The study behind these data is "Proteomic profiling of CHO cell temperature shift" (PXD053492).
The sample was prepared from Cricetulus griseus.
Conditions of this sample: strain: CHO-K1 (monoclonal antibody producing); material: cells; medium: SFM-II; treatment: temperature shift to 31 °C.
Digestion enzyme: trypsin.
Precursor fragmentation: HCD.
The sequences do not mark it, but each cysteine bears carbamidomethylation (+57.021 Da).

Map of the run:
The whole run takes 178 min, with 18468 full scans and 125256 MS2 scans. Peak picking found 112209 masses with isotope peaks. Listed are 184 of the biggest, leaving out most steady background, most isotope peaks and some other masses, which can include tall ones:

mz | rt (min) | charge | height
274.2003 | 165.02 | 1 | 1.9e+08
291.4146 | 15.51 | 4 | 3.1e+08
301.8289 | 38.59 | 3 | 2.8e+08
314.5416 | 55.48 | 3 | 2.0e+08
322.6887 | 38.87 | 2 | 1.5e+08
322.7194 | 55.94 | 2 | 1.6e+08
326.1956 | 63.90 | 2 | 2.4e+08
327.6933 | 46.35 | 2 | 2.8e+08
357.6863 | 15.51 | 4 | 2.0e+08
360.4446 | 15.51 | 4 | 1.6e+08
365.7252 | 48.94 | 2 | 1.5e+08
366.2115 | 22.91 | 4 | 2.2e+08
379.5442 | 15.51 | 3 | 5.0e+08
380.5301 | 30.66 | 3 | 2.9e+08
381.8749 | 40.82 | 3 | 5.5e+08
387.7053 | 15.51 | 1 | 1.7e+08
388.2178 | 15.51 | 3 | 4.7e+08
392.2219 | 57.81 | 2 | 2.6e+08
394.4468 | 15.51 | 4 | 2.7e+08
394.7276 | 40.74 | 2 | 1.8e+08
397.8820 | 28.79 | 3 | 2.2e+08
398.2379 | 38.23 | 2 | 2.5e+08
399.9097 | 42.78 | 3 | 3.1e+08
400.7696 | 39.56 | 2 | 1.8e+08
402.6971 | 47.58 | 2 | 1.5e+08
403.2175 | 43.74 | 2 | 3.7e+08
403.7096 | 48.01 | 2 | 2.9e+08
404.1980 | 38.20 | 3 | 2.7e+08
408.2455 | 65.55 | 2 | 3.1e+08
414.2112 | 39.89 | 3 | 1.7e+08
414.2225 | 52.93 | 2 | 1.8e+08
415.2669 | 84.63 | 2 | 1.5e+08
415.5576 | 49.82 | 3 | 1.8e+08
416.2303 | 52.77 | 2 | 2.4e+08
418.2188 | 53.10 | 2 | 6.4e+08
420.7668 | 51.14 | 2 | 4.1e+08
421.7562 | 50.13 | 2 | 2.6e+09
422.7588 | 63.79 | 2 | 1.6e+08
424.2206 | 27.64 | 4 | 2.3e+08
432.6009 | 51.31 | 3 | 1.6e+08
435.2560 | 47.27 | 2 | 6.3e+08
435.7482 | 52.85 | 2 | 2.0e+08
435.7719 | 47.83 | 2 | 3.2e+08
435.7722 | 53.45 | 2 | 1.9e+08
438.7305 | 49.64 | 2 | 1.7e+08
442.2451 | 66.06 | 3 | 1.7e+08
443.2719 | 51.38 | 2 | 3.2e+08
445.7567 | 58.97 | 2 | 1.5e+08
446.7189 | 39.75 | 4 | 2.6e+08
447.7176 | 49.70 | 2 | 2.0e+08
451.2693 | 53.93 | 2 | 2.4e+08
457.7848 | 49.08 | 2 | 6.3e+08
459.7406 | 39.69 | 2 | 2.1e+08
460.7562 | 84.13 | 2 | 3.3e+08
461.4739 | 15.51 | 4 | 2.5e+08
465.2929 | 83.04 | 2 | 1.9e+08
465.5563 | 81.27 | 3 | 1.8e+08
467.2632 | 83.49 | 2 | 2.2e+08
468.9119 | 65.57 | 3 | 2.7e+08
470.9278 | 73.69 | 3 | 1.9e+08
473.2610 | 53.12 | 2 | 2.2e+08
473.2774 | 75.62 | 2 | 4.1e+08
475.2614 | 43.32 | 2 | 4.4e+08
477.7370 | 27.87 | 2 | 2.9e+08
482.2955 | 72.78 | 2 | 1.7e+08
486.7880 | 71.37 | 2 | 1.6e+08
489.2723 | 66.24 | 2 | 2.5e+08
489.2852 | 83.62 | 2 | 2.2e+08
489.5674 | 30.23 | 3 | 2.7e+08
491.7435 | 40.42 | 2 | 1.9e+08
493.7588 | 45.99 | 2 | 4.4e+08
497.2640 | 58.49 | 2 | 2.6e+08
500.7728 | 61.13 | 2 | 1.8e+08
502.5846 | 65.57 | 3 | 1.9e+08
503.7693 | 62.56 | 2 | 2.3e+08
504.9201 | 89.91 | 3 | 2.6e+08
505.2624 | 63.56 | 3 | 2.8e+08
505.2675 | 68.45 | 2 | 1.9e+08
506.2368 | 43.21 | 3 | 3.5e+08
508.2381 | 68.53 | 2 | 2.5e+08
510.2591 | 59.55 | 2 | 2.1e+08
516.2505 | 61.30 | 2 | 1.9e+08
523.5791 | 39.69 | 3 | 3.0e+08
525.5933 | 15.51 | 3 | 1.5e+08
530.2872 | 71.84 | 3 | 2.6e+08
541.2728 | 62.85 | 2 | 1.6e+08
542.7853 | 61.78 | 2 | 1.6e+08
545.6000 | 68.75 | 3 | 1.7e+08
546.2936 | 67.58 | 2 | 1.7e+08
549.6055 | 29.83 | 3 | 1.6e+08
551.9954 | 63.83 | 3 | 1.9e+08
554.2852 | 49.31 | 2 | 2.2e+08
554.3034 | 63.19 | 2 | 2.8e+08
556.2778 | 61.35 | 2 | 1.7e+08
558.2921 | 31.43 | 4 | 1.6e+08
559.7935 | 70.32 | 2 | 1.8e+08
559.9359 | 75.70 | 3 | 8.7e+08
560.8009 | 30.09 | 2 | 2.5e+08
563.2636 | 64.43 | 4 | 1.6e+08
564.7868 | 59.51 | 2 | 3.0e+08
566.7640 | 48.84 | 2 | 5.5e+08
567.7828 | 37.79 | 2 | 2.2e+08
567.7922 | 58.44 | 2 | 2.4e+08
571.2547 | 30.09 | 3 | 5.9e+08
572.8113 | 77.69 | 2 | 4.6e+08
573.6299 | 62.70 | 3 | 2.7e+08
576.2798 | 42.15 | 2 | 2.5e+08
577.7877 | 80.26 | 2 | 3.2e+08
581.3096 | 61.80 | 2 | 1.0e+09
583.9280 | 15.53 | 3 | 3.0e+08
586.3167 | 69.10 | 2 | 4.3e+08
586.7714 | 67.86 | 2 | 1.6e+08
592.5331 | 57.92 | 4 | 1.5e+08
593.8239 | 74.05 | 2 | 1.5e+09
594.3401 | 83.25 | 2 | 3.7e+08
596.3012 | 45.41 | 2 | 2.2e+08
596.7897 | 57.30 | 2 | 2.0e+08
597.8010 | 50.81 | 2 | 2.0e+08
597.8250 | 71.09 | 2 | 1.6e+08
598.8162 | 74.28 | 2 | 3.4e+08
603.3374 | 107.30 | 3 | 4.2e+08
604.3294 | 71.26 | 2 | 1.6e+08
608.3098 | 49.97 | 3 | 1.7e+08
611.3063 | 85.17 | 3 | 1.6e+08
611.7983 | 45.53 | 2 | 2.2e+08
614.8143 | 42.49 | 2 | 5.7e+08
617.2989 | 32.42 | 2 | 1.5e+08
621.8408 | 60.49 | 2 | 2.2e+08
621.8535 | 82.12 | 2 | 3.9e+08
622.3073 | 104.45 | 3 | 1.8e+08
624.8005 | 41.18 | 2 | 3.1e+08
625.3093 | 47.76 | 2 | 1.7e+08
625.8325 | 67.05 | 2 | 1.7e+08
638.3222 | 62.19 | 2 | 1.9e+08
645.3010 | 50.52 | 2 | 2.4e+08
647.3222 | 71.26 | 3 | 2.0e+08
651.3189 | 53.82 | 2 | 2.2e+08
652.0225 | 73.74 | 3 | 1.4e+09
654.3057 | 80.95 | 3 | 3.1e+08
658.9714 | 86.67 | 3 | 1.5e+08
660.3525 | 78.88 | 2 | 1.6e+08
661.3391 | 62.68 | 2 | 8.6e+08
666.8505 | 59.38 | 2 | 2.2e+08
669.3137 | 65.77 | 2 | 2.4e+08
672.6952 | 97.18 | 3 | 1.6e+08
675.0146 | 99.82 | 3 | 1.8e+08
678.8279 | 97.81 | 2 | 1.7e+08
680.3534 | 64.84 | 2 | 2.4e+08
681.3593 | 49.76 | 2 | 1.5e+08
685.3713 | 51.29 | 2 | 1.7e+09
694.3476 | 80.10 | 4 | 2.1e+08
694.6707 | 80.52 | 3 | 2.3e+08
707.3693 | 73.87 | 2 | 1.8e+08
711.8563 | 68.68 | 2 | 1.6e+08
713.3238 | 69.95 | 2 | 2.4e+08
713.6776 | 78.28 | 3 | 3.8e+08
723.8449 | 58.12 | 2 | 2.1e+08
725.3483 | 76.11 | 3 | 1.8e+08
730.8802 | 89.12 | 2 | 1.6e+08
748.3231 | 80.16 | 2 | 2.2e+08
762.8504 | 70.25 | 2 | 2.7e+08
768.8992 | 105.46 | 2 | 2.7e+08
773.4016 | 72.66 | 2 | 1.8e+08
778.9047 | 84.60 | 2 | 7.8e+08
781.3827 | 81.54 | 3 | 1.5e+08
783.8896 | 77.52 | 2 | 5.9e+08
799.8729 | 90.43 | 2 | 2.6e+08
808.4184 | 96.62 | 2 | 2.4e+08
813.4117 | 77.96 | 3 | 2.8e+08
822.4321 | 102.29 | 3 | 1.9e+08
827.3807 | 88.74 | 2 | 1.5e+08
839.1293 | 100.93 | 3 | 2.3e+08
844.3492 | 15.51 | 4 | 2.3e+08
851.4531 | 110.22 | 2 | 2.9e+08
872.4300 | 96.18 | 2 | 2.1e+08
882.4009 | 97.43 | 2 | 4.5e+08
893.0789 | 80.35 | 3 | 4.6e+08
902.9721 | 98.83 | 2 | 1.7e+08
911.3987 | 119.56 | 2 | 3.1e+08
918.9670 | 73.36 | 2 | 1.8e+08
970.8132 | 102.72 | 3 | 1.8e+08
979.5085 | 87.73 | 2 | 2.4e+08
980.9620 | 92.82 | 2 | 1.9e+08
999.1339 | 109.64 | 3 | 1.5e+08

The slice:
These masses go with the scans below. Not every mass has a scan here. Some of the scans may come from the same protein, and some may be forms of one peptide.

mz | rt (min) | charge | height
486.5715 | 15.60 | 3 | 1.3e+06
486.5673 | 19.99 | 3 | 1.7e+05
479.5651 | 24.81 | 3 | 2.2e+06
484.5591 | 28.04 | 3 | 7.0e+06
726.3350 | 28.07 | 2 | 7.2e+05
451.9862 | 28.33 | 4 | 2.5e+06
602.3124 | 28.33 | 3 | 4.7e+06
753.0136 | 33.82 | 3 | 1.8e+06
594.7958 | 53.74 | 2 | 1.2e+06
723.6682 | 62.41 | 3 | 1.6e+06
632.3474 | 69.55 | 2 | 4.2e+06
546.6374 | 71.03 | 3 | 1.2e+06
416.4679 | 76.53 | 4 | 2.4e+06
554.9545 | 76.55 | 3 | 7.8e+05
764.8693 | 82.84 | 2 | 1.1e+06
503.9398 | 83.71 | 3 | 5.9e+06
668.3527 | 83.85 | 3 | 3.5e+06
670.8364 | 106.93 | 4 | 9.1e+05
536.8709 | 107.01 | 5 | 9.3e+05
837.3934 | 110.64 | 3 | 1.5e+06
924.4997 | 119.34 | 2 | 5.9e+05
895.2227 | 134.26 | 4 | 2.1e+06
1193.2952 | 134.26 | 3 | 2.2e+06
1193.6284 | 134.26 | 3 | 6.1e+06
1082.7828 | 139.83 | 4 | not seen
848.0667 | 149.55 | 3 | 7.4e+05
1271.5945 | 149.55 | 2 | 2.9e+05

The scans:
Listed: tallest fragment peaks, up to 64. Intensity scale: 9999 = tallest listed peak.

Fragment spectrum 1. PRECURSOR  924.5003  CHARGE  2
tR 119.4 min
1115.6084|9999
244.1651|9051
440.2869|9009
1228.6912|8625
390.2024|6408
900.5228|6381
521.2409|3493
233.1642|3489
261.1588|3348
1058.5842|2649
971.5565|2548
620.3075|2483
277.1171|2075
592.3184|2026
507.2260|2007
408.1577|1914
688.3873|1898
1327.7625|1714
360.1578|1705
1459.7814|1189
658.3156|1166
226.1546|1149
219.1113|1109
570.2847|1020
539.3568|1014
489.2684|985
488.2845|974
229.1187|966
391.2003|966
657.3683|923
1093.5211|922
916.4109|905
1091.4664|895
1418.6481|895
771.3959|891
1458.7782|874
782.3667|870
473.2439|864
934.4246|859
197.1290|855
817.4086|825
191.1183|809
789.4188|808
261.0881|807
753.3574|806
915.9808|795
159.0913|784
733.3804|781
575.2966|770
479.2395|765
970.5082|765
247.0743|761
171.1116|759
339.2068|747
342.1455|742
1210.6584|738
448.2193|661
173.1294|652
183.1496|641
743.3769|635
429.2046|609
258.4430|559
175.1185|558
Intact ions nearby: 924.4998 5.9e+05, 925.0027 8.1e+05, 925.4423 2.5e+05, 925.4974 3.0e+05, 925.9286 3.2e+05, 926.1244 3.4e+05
Fragment ions:
mz,ion
244.1651,y2 +PK
440.2869,y4 +PV
539.3568,y5 +V
900.5228,y8 +PYT
971.5565,y9 +A
1058.5842,y10 +S
1115.6084,y11 +G
1228.6912,y12 +L
1327.7625,y13 +V
261.1588,b2 +LF
390.2024,b3 +E
521.2409,b4 +M
620.3075,b5 +V
226.1546,y2-H2O
233.1642,a2
592.3184,a5
915.9808,precursor-NH3 2+
171.1116,int. LG
197.1290,int. VP
261.0881,int. EM
277.1171,int. FE
342.1455,int. EMV-H2O
360.1578,int. EMV
408.1577,int. FEM
473.2439,int. EMVL
507.2260,int. FEMV
Sequence: LFEMVLGSAPYTVPVPK
P(correct): 99%

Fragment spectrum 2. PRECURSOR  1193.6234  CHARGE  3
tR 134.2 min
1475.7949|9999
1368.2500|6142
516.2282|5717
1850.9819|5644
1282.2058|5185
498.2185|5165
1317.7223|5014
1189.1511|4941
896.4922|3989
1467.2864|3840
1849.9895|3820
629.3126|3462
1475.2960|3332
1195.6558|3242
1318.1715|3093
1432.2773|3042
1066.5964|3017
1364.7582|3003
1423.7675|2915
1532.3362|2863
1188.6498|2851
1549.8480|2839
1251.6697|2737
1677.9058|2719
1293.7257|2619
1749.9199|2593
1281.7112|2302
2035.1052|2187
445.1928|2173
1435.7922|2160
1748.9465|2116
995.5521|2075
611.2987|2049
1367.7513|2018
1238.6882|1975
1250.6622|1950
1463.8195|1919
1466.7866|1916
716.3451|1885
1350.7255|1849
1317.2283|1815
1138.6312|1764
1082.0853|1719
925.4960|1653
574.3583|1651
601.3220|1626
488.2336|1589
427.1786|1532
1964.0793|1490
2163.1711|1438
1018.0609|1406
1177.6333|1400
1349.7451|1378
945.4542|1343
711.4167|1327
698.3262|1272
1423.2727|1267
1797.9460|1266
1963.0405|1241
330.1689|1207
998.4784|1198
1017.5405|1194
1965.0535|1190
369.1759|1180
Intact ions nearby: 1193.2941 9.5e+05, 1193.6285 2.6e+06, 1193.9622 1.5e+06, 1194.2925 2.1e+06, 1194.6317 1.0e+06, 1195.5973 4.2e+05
Fragment ions:
mz,ion
574.3583,y5
711.4167,y6 +H
896.4922,y8 +NA
995.5521,y9 +V
1066.5964,y10 +A
1293.7257,y12 +VQ
1364.7582,y13 +A
1435.7922,y14 +A
1549.8480,y15 +N
1677.9058,y16 +Q
1748.9465,y17 +A
1849.9895,y18 +T
925.4960,y18 2+
1963.0405,y19 +I
1017.5405,y20 2+ +A
2163.1711,y21 +Q[Deamidated]
1082.0853,y21 2+
1138.6312,y22 2+ +L
1189.1511,y23 2+ +T
1238.6882,y24 2+ +V
1282.2058,y25 2+ +S
1317.7223,y26 2+ +A
1368.2500,y27 2+ +T
1432.2773,y28 2+ +Q
1475.7949,y29 2+ +S
1532.3362,y30 2+ +L
330.1689,b3 +SLE
445.1928,b4 +D
516.2282,b5 +A
629.3126,b6 +L
716.3451,b7 +S
945.4542,b9 +QT
1177.6333,y11-NH3
1423.2727,y28-H2O 2+
1423.7675,y28-NH3 2+
1466.7866,y29-H2O 2+
1467.2864,y29-NH3 2+
427.1786,b4-H2O
498.2185,b5-H2O
611.2987,b6-H2O
698.3262,b7-H2O
998.4784,b10-H2O
488.2336,a5
601.3220,a6
1850.9819,y18 M+1
Sequence: SLEDALSQTASVTLQ[Deamidated]AITAQNAAVQAVNAHSNILK
P(correct): 55%
Also possible: SLEDALSQTASVTLQAITAQ[Deamidated]NAAVQAVNAHSNILK (5%)
Too few site-determining ions to place the modification firmly.

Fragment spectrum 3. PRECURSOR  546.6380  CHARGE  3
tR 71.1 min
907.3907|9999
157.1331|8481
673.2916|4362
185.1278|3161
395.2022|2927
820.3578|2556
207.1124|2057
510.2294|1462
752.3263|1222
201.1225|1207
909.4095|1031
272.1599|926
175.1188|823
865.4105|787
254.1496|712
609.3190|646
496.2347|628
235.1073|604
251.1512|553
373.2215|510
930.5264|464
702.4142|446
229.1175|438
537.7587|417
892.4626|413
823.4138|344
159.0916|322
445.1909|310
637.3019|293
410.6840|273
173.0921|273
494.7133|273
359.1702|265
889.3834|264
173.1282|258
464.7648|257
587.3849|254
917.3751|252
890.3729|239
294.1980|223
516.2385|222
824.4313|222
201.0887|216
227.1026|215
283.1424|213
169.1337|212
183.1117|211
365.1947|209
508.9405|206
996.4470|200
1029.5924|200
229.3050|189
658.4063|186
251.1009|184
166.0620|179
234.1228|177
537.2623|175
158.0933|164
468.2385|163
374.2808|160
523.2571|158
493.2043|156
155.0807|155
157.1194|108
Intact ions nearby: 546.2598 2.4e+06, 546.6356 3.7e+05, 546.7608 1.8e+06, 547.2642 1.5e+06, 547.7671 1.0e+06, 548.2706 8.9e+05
Fragment ions:
mz,ion
374.2808,y3 +VKK
587.3849,y5 +NV
294.1980,y5 2+
702.4142,y6 +D
930.5264,y8 +DL
1029.5924,y9 +V
251.1512,b2 +LH
365.1947,b3 +N
496.2347,b4 +M
609.3190,b5 +I
823.4138,b7 +VD
468.2385,a4
Sequence: LHNMIVDLDNVVKK
P(correct): 90%

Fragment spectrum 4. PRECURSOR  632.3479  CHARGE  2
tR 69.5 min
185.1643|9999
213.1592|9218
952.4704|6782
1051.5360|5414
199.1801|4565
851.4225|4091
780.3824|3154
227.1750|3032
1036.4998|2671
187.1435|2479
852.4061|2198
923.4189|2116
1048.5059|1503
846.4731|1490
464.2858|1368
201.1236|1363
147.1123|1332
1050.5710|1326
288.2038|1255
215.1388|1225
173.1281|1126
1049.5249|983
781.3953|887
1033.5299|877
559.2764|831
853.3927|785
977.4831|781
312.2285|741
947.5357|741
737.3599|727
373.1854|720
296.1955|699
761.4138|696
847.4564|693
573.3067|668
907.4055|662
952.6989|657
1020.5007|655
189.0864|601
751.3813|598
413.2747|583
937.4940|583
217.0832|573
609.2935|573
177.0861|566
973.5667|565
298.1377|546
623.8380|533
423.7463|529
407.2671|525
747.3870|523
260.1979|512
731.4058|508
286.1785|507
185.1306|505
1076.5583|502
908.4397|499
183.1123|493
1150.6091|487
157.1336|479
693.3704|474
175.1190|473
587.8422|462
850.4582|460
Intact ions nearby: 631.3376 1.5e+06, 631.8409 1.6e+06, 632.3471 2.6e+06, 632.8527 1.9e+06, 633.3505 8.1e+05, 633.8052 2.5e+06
Fragment ions:
mz,ion
147.1123,y1 +K
260.1979,y2 +I
407.2671,y3 +F
464.2858,y4 +G
780.3824,y7 +SND
851.4225,y8 +A
952.4704,y9 +T
1051.5360,y10 +V
213.1592,b2 +VL
312.2285,b3 +V
413.2747,b4 +T
1033.5299,y10-H2O
185.1643,a2
623.8380,precursor-NH3 2+
173.1281,int. VT-CO
183.1123,int. VT-H2O
201.1236,int. VT
Sequence: VLVTASNDGFIK
P(correct): 99%

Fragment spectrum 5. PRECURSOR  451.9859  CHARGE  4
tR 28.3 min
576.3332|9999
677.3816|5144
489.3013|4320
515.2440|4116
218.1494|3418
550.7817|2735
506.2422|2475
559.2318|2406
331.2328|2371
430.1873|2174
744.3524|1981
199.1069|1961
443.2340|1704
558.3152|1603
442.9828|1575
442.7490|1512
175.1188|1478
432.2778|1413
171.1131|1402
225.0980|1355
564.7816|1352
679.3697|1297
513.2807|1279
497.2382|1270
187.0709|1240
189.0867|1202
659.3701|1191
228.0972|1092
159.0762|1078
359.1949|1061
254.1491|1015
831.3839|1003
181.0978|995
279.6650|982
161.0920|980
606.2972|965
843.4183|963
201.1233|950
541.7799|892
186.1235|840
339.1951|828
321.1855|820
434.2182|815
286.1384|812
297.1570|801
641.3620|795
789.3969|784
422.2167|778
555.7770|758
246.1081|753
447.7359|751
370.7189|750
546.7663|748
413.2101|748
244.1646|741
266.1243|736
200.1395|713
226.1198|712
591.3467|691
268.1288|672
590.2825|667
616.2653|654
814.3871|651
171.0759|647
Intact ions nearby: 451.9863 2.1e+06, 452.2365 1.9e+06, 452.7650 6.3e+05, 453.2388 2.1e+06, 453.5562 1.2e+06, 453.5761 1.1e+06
Fragment ions:
mz,ion
218.1494,y2 +AK
331.2328,y3 +L
432.2778,y4 +T
489.3013,y5 +G
576.3332,y6 +S
677.3816,y7 +T
339.1951,y7 2+
187.0709,b2 +AD
430.1873,b4 +KD
559.2318,b5 +E
744.3524,b7 +GK
515.2440,b10 2+ +PTS
564.7816,b11 2+ +V
200.1395,y2-H2O
201.1233,y2-NH3
558.3152,y6-H2O
279.6650,y6-H2O 2+
659.3701,y7-H2O
679.3697,y14-H2O 2+
297.1570,b3-H2O
506.2422,b10-H2O 2+
555.7770,b11-H2O 2+
606.2972,b12-H2O 2+
159.0762,a2
447.7359,precursor-NH3 4+
161.0920,int. TS-CO
171.0759,int. TS-H2O
171.1131,int. PT-CO
181.0978,int. PT-H2O
186.1235,int. GK
189.0867,int. TS
199.1069,int. PT
228.0972,int. TSG-H2O
246.1081,int. TSG
268.1288,int. PTS-H2O
286.1384,int. PTS
Sequence: ADKDEGKPTSVTSGTLAK
P(correct): 99%

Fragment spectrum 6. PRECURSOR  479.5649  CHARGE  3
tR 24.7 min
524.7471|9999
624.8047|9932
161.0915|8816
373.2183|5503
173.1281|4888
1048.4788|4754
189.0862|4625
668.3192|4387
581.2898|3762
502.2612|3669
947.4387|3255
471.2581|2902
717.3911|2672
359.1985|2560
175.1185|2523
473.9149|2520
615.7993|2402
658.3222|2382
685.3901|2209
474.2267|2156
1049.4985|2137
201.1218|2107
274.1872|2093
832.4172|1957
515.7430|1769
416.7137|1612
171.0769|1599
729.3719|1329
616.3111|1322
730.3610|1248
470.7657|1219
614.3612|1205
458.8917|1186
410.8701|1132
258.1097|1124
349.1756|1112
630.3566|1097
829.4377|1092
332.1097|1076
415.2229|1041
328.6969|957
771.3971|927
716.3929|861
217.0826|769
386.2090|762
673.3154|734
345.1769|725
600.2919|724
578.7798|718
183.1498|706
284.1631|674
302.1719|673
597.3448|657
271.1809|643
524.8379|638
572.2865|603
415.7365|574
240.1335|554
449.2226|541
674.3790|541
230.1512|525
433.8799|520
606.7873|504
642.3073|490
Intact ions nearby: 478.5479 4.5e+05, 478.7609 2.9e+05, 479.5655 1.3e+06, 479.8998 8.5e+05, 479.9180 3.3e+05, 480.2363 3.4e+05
Fragment ions:
mz,ion
175.1185,y1 +R
373.2183,y3 +PT
502.2612,y4 +E
630.3566,y5 +K
717.3911,y6 +S
359.1985,y6 2+
832.4172,y7 +D
416.7137,y7 2+
947.4387,y8 +D
474.2267,y8 2+
1048.4788,y9 +T
524.7471,y9 2+
581.2898,y10 2+ +L
624.8047,y11 2+ +S
668.3192,y12 2+ +S
189.0862,b2 +TS
515.7430,y9-H2O 2+
572.2865,y10-H2O 2+
615.7993,y11-H2O 2+
171.0769,b2-H2O
258.1097,b3-H2O
161.0915,a2
173.1281,int. SL-CO
201.1218,int. SL
217.0826,int. TD
302.1719,int. SLT
332.1097,int. TDD
345.1769,int. SKE
Sequence: TSSLTDDSKEPTR
P(correct): 99%

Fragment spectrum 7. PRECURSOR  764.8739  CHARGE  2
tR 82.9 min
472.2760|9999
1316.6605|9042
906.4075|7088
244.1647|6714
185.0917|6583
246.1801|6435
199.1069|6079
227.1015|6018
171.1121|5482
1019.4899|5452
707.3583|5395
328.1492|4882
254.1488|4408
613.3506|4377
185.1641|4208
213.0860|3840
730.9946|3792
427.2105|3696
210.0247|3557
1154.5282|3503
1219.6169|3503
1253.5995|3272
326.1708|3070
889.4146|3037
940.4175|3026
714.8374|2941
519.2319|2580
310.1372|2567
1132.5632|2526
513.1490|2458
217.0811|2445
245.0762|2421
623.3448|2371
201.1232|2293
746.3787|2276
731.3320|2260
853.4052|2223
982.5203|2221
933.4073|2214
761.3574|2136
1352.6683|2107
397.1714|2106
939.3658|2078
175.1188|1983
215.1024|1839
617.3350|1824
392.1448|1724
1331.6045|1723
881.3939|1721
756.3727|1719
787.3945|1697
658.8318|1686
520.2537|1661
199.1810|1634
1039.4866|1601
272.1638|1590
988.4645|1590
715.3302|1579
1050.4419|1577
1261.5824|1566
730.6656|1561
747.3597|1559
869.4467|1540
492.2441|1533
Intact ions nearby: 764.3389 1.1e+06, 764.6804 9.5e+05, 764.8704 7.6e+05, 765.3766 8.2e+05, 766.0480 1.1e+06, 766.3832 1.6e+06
Fragment ions:
mz,ion
175.1188,y1 +R
617.3350,y6
746.3787,y7 +E
906.4075,y8 +C
1019.4899,y9 +L
1132.5632,y10 +L
1219.6169,y11 +S
1316.6605,y12 +P
658.8318,y12 2+
707.3583,y13 2+ +P
213.0860,b2 +DP
310.1372,b3 +P
397.1714,b4 +S
623.3448,b6 +LL
492.2441,b5-H2O
185.0917,a2
Sequence: DPPSLLCEVNTGAR
P(correct): 99%

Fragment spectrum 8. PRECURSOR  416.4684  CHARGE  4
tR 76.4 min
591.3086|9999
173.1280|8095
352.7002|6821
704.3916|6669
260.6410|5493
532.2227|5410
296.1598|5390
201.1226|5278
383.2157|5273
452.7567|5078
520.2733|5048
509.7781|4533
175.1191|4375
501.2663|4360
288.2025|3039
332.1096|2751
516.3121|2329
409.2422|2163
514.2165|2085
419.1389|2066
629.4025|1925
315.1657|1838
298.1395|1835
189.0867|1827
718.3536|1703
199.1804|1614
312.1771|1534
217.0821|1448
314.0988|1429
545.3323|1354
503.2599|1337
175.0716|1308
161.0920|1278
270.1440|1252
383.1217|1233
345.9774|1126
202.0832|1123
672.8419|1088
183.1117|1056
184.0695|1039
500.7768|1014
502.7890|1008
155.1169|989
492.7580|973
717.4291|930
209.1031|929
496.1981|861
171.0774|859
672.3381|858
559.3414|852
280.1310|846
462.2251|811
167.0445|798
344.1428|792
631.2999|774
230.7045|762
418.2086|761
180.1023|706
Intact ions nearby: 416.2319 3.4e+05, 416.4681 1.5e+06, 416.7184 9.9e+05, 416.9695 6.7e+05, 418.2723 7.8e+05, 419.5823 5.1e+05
Fragment ions:
mz,ion
175.1191,y1 +R
312.1771,y2 +H
383.2157,y3 +A
520.2733,y4 +H
260.6410,y4 2+
591.3086,y5 +A
296.1598,y5 2+
704.3916,y6 +I
352.7002,y6 2+
409.2422,y7 2+ +L
452.7567,y8 2+ +S
509.7781,y9 2+ +N
201.1226,b2 +LS
532.2227,b5 +TDD
500.7768,y9-H2O 2+
501.2663,y9-NH3 2+
672.3381,y12-H2O 2+
672.8419,y12-NH3 2+
183.1117,b2-H2O
514.2165,b5-H2O
173.1280,a2
161.0920,int. ST-CO
171.0774,int. ST-H2O
184.0695,int. NS-H2O
189.0867,int. ST
202.0832,int. NS
209.1031,int. AH
217.0821,int. TD
314.0988,int. TDD-H2O
315.1657,int. LNS
332.1096,int. TDD
344.1428,int. DDL
419.1389,int. STDD
Sequence: LSTDDLNSLIAHAHR
P(correct): 99%

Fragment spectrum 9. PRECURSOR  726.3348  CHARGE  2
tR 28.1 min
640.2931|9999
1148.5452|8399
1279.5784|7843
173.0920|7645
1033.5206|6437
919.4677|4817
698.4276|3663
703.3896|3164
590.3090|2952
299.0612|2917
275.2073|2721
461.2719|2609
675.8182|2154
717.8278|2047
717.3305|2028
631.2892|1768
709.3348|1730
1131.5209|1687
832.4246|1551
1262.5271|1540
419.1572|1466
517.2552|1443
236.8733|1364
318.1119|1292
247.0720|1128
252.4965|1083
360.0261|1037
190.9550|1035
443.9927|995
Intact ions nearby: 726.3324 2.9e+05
Fragment ions:
mz,ion
275.2073,y2 +KK
461.2719,y4 +GE
590.3090,y5 +E
703.3896,y6 +I
832.4246,y7 +E
919.4677,y8 +S
1033.5206,y9 +N
517.2552,y9 2+
1148.5452,y10 +D
1279.5784,y11 +M
640.2931,y11 2+
675.8182,y12 2+ +A
173.0920,b2 +TA
419.1572,b4 +MD
1131.5209,y10-NH3
631.2892,y11-H2O 2+
717.3305,precursor-H2O 2+
717.8278,precursor-NH3 2+
247.0720,int. MD
318.1119,int. AMD
Sequence: TAMDNSEIEGEKK
P(correct): 99%

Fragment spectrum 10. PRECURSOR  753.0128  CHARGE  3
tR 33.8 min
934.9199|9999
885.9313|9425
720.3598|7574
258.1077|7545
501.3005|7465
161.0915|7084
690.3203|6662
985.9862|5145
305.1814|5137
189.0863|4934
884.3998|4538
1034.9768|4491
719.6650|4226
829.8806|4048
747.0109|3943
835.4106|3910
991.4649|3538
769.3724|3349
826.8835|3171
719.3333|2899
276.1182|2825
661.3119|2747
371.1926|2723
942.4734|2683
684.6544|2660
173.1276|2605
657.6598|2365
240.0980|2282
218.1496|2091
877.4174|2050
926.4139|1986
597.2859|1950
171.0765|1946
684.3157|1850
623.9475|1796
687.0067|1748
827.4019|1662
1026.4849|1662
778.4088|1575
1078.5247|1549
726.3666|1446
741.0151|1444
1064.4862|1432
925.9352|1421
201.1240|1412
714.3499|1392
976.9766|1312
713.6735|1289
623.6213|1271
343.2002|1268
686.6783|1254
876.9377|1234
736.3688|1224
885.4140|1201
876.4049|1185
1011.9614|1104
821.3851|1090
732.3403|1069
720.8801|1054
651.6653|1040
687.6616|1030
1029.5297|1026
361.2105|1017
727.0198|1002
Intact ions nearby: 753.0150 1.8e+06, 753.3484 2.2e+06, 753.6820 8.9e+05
Compared with scan 6, the neutral mass is about 820.34 Da heavier. Shared peaks include that scan's b2. Moved by the same mass, divided by the ion's charge: that scan's y6 2+ to 769.3724 (y14 2+ here), y7 2+ to 826.8835 (y15 2+ here), y8 2+ to 884.3998 (y16 2+ here), y9 2+ to 934.9199 (y17 2+ here), y10 2+ to 991.4649 (y18 2+ here).
Fragment ions:
mz,ion
218.1496,y2 +AK
305.1814,y3 +S
501.3005,y5 +PV
597.2859,y11 2+
769.3724,y14 2+ +SKE
826.8835,y15 2+ +D
884.3998,y16 2+ +D
934.9199,y17 2+ +T
991.4649,y18 2+ +L
661.3119,y18 3+
1034.9768,y19 2+ +S
690.3203,y19 3+
719.3333,y20 3+ +S
189.0863,b2 +TS
276.1182,b3 +S
201.1240,y2-NH3
835.4106,y16-H3PO4 2+
885.9313,y17-H3PO4 2+
926.4139,y17-NH3 2+
942.4734,y18-H3PO4 2+
985.9862,y19-H3PO4 2+
171.0765,b2-H2O
258.1077,b3-H2O
371.1926,b4-H2O
829.8806,b16-H3PO4 2+
161.0915,a2
720.3598,precursor-H3PO4 3+
747.0109,precursor-H2O 3+
719.6650,y20 3+ M+1
Sequence: TSSLTDDSKEPTRGNS[Phospho]PVSAK
P(correct): 60%
Also possible: TSSLTDDSKEPT[Phospho]RGNSPVSAK (20%)
Too few site-determining ions to place the modification firmly.

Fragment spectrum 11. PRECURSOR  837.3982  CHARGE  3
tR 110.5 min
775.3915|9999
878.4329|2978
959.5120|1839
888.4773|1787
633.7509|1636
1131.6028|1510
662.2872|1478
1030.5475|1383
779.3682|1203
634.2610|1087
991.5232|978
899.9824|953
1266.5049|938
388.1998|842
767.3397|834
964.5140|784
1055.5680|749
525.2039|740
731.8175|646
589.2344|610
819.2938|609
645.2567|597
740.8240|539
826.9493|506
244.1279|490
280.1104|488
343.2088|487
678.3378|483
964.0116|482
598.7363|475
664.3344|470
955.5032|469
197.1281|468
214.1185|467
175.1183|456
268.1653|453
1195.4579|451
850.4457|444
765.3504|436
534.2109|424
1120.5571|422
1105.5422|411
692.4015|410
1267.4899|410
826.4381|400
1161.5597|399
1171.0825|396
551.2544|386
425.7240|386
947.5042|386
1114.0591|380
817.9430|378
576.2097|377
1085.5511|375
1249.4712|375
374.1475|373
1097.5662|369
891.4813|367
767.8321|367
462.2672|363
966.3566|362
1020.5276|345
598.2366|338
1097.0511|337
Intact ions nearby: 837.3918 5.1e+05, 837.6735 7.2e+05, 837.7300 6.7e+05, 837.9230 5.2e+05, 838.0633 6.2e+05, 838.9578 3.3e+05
Fragment ions:
mz,ion
175.1183,y1 +R
462.2672,y4 +SLS
678.3378,y6 +SE
775.3915,y7 +P
388.1998,y7 2+
888.4773,y8 +I
959.5120,y9 +A
1030.5475,y10 +A
1131.6028,y11 +T
214.1185,b2 +VN
374.1475,b3 +C
576.2097,b5 +SD
819.2938,b7 +NE
966.3566,b8 +F
1195.4579,b10 +TQ
1266.5049,b11 +A
1249.4712,b11-NH3
244.1279,int. TAA
Sequence: VNCSDNEFTQALTAAIPSESLSR
P(correct): 99%

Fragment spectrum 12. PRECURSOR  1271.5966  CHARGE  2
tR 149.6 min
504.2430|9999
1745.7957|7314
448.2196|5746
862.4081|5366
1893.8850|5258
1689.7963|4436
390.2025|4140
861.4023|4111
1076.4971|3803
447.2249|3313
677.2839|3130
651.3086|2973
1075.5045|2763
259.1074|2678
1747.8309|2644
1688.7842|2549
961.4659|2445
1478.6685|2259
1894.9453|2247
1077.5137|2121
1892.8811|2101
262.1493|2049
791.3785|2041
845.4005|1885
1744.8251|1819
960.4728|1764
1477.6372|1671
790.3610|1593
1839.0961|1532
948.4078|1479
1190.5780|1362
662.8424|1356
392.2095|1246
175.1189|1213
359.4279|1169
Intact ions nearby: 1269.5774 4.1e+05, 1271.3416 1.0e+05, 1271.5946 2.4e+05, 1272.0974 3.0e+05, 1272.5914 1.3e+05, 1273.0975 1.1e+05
Fragment ions:
mz,ion
175.1189,y1 +R
262.1493,y2 +S
448.2196,y4 +GE
677.2839,y6 +ND
790.3610,y7 +L
861.4023,y8 +A
960.4728,y9 +V
1075.5045,y10 +D
1477.6372,y13 +CEI
1744.8251,y16 +GPI
390.2025,b3 +[Acetyl]-SFL
447.2249,b4 +G
504.2430,b5 +G
651.3086,b6 +F
259.1074,b2-H2O
Sequence: [Acetyl]-SFLGGFFGPICEIDVALNDGESR
P(correct): 99%

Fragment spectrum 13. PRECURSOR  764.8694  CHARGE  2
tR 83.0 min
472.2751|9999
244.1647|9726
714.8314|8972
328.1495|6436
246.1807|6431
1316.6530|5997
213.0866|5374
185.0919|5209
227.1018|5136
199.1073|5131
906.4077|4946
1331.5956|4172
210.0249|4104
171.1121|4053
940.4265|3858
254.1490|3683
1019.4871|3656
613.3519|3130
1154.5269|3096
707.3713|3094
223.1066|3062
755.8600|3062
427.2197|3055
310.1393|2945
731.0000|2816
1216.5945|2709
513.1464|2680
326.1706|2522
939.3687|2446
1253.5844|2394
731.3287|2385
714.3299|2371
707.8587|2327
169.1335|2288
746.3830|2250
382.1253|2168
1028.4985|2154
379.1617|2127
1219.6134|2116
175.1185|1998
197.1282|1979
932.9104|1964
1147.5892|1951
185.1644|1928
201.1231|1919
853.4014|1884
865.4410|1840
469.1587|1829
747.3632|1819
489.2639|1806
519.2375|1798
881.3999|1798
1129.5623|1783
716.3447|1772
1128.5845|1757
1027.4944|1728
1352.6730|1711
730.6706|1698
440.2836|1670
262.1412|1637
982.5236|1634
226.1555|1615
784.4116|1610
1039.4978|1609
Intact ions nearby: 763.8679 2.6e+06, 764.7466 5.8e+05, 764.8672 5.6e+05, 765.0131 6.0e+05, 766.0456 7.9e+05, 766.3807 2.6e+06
Same precursor as scan 7 and at about the same time. The peaks in common include that scan's b3, y1, y7, y8, y9, y11, y12 and y13 2+.
Fragment ions:
mz,ion
175.1185,y1 +R
746.3830,y7
906.4077,y8 +C
1019.4871,y9 +L
1219.6134,y11 +SL
1316.6530,y12 +P
707.3713,y13 2+ +P
213.0866,b2 +DP
310.1393,b3 +P
379.1617,b4-H2O
185.0919,a2
755.8600,precursor-H2O 2+
Sequence: DPPSLLCEVNTGAR
P(correct): 99%

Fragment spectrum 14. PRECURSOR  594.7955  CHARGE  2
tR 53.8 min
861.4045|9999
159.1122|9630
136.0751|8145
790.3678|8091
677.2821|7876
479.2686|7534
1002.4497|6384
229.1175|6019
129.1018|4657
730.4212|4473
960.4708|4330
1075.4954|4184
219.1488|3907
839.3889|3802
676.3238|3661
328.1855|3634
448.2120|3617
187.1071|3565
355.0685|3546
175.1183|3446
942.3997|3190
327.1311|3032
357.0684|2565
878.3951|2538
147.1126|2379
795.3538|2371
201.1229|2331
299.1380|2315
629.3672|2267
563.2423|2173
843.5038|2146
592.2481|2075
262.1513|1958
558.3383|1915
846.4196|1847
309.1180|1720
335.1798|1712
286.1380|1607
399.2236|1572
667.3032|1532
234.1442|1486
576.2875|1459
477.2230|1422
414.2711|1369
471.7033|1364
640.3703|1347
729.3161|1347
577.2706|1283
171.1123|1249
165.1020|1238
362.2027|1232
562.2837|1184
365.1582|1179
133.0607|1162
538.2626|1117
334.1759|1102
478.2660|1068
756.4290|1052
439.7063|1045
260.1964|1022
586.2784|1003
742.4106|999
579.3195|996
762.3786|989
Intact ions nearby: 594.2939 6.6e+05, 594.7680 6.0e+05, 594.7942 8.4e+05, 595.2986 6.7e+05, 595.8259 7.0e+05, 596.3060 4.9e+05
Compared with scan 12, this peptide measures about 1353.60 Da lighter. The peaks in common include that scan's y1, y2, y4, y6, y7, y8, y9 and y10.
Fragment ions:
mz,ion
175.1183,y1 +R
262.1513,y2 +S
448.2120,y4 +GE
563.2423,y5 +D
677.2821,y6 +N
790.3678,y7 +L
861.4045,y8 +A
960.4708,y9 +V
1075.4954,y10 +D
229.1175,b2 +ID
328.1855,b3 +V
399.2236,b4 +A
201.1229,a2
586.2784,precursor-NH3 2+
286.1380,int. DVA
Sequence: IDVALNDGESR
P(correct): 99%

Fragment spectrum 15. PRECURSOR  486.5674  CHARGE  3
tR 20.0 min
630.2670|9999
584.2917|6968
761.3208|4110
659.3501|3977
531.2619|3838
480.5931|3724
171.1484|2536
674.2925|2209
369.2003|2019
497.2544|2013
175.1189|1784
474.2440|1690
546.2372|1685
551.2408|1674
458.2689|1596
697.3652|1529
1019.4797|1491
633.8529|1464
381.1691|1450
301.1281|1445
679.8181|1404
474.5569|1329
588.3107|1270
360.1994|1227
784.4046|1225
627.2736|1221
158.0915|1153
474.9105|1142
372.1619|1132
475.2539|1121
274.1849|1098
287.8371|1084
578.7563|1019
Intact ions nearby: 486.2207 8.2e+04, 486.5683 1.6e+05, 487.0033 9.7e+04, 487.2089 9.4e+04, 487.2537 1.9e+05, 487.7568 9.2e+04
Fragment ions:
mz,ion
175.1189,y1 +R
369.2003,y3 +HG
497.2544,y4 +Q
584.2917,y5 +S
697.3652,y6 +L
784.4046,y7 +S
546.2372,b4
674.2925,b5 +Q
761.3208,b6 +S
381.1691,b6 2+
158.0915,y1-NH3
372.1619,b6-H2O 2+
Sequence: EREMQSLSQHGR
P(correct): 99%

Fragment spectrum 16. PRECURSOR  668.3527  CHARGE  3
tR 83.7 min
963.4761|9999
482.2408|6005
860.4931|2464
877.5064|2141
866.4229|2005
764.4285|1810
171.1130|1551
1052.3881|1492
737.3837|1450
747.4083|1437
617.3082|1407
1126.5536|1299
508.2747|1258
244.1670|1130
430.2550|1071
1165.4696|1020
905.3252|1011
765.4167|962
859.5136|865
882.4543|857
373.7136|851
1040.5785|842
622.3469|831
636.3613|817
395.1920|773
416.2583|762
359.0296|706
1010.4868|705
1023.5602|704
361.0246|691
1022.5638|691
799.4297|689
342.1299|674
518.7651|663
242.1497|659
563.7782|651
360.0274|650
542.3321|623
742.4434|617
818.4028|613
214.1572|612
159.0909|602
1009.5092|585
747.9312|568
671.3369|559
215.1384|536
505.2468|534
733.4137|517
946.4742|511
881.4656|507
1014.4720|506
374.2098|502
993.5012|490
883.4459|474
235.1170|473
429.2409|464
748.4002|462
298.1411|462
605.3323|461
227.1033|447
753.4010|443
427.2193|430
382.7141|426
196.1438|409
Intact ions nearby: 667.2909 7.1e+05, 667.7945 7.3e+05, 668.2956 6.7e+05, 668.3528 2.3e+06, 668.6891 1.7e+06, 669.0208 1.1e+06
Fragment ions:
mz,ion
622.3469,y5
737.3837,y6 +D
866.4229,y7 +E
963.4761,y8 +P
482.2408,y8 2+
1126.5536,y9 +Y
563.7782,y9 2+
881.4656,y15 2+
242.1497,b2 +QL
764.4285,b7
382.7141,b7 2+
877.5064,b8 +L
1040.5785,b9 +Y
605.3323,y5-NH3
747.4083,b7-NH3
373.7136,b7-H2O 2+
374.2098,b7-NH3 2+
859.5136,b8-H2O
860.4931,b8-NH3
430.2550,b8-H2O 2+
1022.5638,b9-H2O
1023.5602,b9-NH3
214.1572,a2
227.1033,int. PE
298.1411,int. PAE
342.1299,int. PED
395.1920,int. PPAE
508.2747,int. PPAEL
671.3369,int. PPAELY
Sequence: QLKPPAELYPEDINTFK
P(correct): 90%

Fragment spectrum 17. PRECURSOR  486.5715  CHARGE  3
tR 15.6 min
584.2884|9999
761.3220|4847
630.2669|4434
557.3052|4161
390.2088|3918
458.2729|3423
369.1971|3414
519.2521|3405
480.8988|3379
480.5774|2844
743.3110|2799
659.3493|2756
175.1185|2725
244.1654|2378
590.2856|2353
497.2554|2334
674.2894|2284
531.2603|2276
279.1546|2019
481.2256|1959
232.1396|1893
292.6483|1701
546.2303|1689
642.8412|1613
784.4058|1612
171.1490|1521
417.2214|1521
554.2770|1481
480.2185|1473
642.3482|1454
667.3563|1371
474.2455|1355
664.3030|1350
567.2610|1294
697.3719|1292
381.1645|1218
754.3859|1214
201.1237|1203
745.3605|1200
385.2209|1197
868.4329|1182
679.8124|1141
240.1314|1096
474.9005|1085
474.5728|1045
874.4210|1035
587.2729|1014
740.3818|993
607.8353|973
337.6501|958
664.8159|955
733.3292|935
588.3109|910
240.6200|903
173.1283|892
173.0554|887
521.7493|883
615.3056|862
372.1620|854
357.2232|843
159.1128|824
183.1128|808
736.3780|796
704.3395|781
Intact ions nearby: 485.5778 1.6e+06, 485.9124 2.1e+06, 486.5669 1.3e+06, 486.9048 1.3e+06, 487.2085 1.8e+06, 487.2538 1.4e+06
The same precursor as scan 15, but 4 min earlier. Shared peaks include scan 15's b6, b6 2+, y1, y3, y4, y5, y6 and y7.
Fragment ions:
mz,ion
175.1185,y1 +R
232.1396,y2 +G
369.1971,y3 +H
497.2554,y4 +Q
584.2884,y5 +S
292.6483,y5 2+
697.3719,y6 +L
784.4058,y7 +S
546.2303,b4
674.2894,b5 +Q
337.6501,b5 2+
761.3220,b6 +S
381.1645,b6 2+
481.2256,b8 2+ +LS
240.6200,y4-NH3 2+
567.2610,y5-NH3
743.3110,b6-H2O
372.1620,b6-H2O 2+
733.3292,a6
480.8988,precursor-NH3 3+
173.1283,int. SL-CO
183.1128,int. SL-H2O
201.1237,int. SL
Sequence: EREMQSLSQHGR
P(correct): 90%

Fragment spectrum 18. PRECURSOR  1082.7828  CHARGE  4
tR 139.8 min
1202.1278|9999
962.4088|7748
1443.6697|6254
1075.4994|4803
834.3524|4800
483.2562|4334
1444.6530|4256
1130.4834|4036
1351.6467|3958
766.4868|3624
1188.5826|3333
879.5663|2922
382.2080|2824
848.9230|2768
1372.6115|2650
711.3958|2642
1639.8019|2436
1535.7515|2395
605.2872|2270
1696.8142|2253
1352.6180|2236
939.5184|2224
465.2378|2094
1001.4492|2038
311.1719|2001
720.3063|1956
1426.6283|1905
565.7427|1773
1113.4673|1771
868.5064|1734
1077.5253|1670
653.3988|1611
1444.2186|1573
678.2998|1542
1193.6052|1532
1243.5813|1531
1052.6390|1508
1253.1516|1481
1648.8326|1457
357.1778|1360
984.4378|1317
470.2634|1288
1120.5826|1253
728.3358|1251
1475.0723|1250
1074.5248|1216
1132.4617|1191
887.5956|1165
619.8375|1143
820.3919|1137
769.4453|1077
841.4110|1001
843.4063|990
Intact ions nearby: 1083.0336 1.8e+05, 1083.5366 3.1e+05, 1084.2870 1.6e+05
Fragment ions:
mz,ion
605.2872,y5
720.3063,y6 +D
834.3524,y7 +N
962.4088,y8 +Q
1075.4994,y9 +L
1188.5826,y10 +L
1351.6467,y11 +Y
1535.7515,y13 +AL
1648.8326,y14 +L
1202.1278,y21 2+
470.2634,b4
1001.4492,b8
1130.4834,b9 +E
1243.5813,b10 +L
1372.6115,b11 +E
1443.6697,b12 +A
1193.6052,y21-NH3 2+
1113.4673,b9-NH3
1426.6283,b12-NH3
311.1719,int. PGGV
357.1778,int. LDQ
382.2080,int. PGGVA
483.2562,int. PGGVAT
Sequence: LLDQCENQELEAPGGVATPPVYGQLLALYLLQNDMNNAR
P(correct): 90%

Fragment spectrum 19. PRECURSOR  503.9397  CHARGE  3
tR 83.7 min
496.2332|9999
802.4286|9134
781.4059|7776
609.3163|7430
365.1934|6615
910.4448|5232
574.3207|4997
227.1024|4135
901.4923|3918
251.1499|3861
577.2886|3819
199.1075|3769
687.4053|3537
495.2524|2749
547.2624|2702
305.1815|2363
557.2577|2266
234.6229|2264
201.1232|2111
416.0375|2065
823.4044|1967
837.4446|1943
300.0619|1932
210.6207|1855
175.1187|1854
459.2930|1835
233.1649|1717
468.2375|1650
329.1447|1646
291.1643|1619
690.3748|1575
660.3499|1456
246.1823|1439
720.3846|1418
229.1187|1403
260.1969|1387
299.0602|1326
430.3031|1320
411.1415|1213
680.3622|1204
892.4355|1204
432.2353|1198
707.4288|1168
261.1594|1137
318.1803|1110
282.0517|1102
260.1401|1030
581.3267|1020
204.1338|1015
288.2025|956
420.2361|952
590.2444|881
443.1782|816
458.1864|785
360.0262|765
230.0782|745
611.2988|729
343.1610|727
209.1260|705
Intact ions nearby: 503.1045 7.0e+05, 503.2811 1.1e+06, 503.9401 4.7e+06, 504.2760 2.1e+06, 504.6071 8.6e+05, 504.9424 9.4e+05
Relative to scan 3, the neutral mass is about 128.09 Da lighter. Shared peaks include scan 3's b2, b3, b4, b5 and b7. Shifted by that mass: that scan's y3 to 246.1823 (y2 here), y5 to 459.2930 (y4 here), y6 to 574.3207 (y5 here), y8 to 802.4286 (y7 here), y9 to 901.4923 (y8 here).
Fragment ions:
mz,ion
246.1823,y2 +VK
459.2930,y4 +NV
574.3207,y5 +D
687.4053,y6 +L
802.4286,y7 +D
901.4923,y8 +V
251.1499,b2 +LH
365.1934,b3 +N
496.2332,b4 +M
609.3163,b5 +I
823.4044,b7 +VD
690.3748,b6-H2O
468.2375,a4
581.3267,a5
201.1232,int. DL-CO
229.1187,int. DL
230.0782,int. DN
329.1447,int. DNV
343.1610,int. LDN
458.1864,int. DLDN
Sequence: LHNMIVDLDNVVK
P(correct): 99%

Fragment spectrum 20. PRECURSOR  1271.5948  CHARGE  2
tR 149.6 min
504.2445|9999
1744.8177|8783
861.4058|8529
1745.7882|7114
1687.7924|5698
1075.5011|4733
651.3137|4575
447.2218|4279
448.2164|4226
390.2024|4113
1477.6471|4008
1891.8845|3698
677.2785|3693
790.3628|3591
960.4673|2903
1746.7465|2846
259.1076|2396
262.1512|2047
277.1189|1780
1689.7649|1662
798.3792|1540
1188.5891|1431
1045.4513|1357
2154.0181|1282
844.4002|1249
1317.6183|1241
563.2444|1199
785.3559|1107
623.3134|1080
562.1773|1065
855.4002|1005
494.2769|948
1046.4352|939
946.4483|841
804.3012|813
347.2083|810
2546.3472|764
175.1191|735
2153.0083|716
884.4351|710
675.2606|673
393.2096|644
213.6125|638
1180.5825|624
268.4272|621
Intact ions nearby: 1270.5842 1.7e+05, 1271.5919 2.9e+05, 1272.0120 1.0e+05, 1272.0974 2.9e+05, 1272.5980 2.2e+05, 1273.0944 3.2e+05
The same precursor as scan 12 and at about the same time. Shared peaks include scan 12's y4, y6, y7, y8, y9, y10, y13 and y16.
Fragment ions:
mz,ion
175.1191,y1 +R
262.1512,y2 +S
448.2164,y4 +GE
563.2444,y5 +D
677.2785,y6 +N
790.3628,y7 +L
861.4058,y8 +A
960.4673,y9 +V
1075.5011,y10 +D
1188.5891,y11 +I
1317.6183,y12 +E
1477.6471,y13 +C
1687.7924,y15 +PI
844.4002,y15 2+
1744.8177,y16 +G
1891.8845,y17 +F
946.4483,y17 2+
2153.0083,y20 +GGF
277.1189,b2 +[Acetyl]-SF
390.2024,b3 +L
447.2218,b4 +G
504.2445,b5 +G
651.3137,b6 +F
798.3792,b7 +F
855.4002,b8 +G
259.1076,b2-H2O
2154.0181,y20 M+1
Sequence: [Acetyl]-SFLGGFFGPICEIDVALNDGESR
P(correct): 99%

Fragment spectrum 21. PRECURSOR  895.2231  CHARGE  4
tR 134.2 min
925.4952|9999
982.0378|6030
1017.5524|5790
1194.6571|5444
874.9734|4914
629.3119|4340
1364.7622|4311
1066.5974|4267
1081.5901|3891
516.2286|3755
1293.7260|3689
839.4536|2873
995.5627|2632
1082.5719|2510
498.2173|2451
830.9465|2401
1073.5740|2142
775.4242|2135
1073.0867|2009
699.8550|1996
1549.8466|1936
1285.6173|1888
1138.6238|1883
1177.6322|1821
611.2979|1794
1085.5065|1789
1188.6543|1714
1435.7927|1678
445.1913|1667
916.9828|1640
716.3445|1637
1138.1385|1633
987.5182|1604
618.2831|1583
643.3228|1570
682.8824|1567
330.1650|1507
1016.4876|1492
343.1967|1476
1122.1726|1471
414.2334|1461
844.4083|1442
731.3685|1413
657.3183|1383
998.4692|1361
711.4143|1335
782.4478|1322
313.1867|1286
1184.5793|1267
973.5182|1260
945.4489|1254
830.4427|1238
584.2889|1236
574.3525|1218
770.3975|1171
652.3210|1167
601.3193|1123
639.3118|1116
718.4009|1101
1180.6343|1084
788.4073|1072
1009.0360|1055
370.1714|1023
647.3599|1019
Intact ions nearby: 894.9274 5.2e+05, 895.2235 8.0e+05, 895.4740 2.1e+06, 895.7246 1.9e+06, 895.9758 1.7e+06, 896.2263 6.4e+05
Fragment ions:
mz,ion
574.3525,y5
711.4143,y6 +H
782.4478,y7 +A
995.5627,y9 +VN
1066.5974,y10 +A
1194.6571,y11 +Q
1293.7260,y12 +V
647.3599,y12 2+
1364.7622,y13 +A
682.8824,y13 2+
1435.7927,y14 +A
718.4009,y14 2+
1549.8466,y15 +N
775.4242,y15 2+
839.4536,y16 2+ +Q
874.9734,y17 2+ +A
925.4952,y18 2+ +T
982.0378,y19 2+ +I
1017.5524,y20 2+ +A
1081.5901,y21 2+ +Q
1138.1385,y22 2+ +L
1188.6543,y23 2+ +T
330.1650,b3 +SLE
445.1913,b4 +D
516.2286,b5 +A
629.3119,b6 +L
716.3445,b7 +S
844.4083,b8 +Q
945.4489,b9 +T
1016.4876,b10 +A
1177.6322,y11-NH3
830.4427,y16-H2O 2+
830.9465,y16-NH3 2+
916.9828,y18-NH3 2+
973.5182,y19-NH3 2+
1009.0360,y20-NH3 2+
498.2173,b5-H2O
611.2979,b6-H2O
998.4692,b10-H2O
1085.5065,b11-H2O
1184.5793,b12-H2O
1285.6173,b13-H2O
601.3193,a6
313.1867,int. LQA
343.1967,int. TLQ
414.2334,int. TLQA
Sequence: SLEDALSQTASVTLQAITAQNAAVQAVNAHSNILK
P(correct): 99%

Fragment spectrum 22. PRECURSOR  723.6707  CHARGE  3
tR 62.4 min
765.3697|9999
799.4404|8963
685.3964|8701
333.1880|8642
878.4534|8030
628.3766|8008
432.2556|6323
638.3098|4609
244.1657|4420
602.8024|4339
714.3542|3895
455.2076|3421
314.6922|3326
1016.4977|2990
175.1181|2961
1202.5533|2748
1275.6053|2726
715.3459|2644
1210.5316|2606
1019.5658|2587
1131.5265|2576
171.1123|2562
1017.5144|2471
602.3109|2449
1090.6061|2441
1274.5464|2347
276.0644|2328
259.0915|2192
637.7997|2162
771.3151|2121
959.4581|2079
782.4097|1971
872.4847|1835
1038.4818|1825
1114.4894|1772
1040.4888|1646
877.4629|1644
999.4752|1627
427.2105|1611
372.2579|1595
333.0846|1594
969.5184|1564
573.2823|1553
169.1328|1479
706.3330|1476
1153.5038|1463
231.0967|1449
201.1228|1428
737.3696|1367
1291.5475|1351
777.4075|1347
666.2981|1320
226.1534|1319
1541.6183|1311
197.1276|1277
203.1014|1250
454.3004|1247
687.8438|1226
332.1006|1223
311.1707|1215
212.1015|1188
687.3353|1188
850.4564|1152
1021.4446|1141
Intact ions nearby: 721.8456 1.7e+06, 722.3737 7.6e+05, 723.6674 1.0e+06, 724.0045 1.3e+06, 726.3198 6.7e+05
Fragment ions:
mz,ion
175.1181,y1 +R
333.1880,y3 +GT
432.2556,y4 +V
628.3766,y6 +PV
314.6922,y6 2+
685.3964,y7 +G
799.4404,y8 +N
1016.4977,y10 +GC
1131.5265,y11 +D
1291.5475,y12 +C
455.2076,b4
666.2981,b6 +PN
765.3697,b7 +V
878.4534,b8 +I
1038.4818,b9 +C
1153.5038,b10 +D
1210.5316,b11 +G
1541.6183,b14 +CNG
771.3151,b14 2+
782.4097,y8-NH3
999.4752,y10-NH3
1114.4894,y11-NH3
1021.4446,b9-NH3
427.2105,a4
638.3098,a6
737.3696,a7
850.4564,a8
169.1328,int. PV-CO
197.1276,int. PV
212.1015,int. PN
276.0644,int. CD
311.1707,int. PNV
332.1006,int. GCN
333.0846,int. CDG
Sequence: SMVHPNVICDGCNGPVVGTR
P(correct): 99%

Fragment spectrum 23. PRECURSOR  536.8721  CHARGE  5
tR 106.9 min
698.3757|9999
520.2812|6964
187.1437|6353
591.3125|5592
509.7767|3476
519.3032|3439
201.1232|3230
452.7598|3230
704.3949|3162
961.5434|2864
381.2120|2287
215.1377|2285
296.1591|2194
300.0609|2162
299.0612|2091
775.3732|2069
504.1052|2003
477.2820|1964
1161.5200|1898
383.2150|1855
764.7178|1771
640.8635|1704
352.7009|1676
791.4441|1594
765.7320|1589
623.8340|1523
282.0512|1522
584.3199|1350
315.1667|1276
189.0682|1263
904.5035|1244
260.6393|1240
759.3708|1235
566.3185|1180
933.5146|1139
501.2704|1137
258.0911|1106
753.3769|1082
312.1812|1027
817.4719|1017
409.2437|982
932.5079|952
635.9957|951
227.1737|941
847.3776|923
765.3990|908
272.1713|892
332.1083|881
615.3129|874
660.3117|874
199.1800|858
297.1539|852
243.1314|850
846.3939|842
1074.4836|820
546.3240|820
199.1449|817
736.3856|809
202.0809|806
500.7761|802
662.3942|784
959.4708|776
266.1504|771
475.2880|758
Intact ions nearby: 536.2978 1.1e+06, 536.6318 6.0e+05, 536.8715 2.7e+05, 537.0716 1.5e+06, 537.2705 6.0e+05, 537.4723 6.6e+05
Relative to scan 8, this peptide measures about 1017.48 Da heavier. Recurring here: scan 8's y4 2+, y5, y5 2+, y6, y6 2+, y7 2+, y8 2+ and y9 2+.
Fragment ions:
mz,ion
312.1812,y2 +HR
383.2150,y3 +A
520.2812,y4 +H
260.6393,y4 2+
591.3125,y5 +A
296.1591,y5 2+
704.3949,y6 +I
352.7009,y6 2+
817.4719,y7 +L
409.2437,y7 2+
904.5035,y8 +S
452.7598,y8 2+
509.7767,y9 2+ +N
566.3185,y10 2+ +L
623.8340,y11 2+ +D
635.9957,y17 3+
764.7178,y21 3+
189.0682,b2 +GM
775.3732,b8
500.7761,y9-H2O 2+
501.2704,y9-NH3 2+
615.3129,y11-NH3 2+
258.0911,b3-H2O
315.1667,int. ADK
332.1083,int. TDD
Sequence: GMSISDLADKLSTDDLNSLIAHAHR
P(correct): 99%

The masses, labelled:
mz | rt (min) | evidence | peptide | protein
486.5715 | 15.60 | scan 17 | EREMQSLSQHGR | Secretory carrier-associated membrane protein (A0A8C2LK13)
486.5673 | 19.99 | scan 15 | EREMQSLSQHGR | Secretory carrier-associated membrane protein (A0A8C2LK13)
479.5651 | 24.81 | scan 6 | TSSLTDDSKEPTR | Pak1ip1
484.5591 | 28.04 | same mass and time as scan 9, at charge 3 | TAMDNSEIEGEKK | Immt
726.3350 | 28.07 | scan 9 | TAMDNSEIEGEKK | Immt
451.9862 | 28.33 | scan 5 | ADKDEGKPTSVTSGTLAK | a variant or close relative of Immt
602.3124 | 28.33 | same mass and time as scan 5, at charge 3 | ADKDEGKPTSVTSGTLAK | a variant or close relative of Immt
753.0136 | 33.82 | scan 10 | TSSLTDDSKEPTRGNS[Phospho]PVSAK (site uncertain) | Pak1ip1
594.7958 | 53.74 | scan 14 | IDVALNDGESR | Vps26a
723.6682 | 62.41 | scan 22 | SMVHPNVICDGCNGPVVGTR | Large ribosomal subunit protein uL15 (A0A061I0Q8)
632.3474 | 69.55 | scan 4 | VLVTASNDGFIK | Pak1ip1
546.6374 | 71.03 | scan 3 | LHNMIVDLDNVVKK | Immt
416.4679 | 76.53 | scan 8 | LSTDDLNSLIAHAHR | Immt
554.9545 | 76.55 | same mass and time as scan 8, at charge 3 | LSTDDLNSLIAHAHR | Immt
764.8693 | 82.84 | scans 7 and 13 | DPPSLLCEVNTGAR | Pak1ip1
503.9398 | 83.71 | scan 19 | LHNMIVDLDNVVK | Immt
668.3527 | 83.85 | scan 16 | QLKPPAELYPEDINTFK | Immt
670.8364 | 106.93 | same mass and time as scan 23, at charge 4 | GMSISDLADKLSTDDLNSLIAHAHR | Immt
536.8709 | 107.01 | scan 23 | GMSISDLADKLSTDDLNSLIAHAHR | Immt
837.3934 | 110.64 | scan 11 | VNCSDNEFTQALTAAIPSESLSR | Immt
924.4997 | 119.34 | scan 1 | LFEMVLGSAPYTVPVPK | Immt
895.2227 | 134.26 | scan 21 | SLEDALSQTASVTLQAITAQNAAVQAVNAHSNILK | Immt
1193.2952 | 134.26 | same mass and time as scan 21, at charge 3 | SLEDALSQTASVTLQAITAQNAAVQAVNAHSNILK | Immt
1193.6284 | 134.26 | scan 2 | SLEDALSQTASVTLQ[Deamidated]AITAQNAAVQAVNAHSNILK (uncertain) | Immt, if the peptide is right
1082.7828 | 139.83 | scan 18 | LLDQCENQELEAPGGVATPPVYGQLLALYLLQNDMNNAR | Cops8
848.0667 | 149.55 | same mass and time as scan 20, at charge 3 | [Acetyl]-SFLGGFFGPICEIDVALNDGESR | Vps26a
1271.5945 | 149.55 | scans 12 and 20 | [Acetyl]-SFLGGFFGPICEIDVALNDGESR | Vps26a

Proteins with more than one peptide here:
- Scans 1, 3, 5, 8, 9, 11, 16, 19, 21 and 23: 10 peptides of MICOS complex subunit MIC60 (Immt, A0A9J7JX72) or of its close relatives. Scan 2 may belong here too.
- Scans 4, 6, 7, 10 and 13: 4 peptides of p21-activated protein kinase-interacting protein 1 (Pak1ip1, G3HST8). These scans cover residues 261-272, 282-295 and 350-370 of its 385 residues.
- Scans 12, 14 and 20: 2 peptides of VPS26 retromer complex component A (Vps26a, A0A8C2LYK8). These scans cover residues 34-56 of its 359 residues.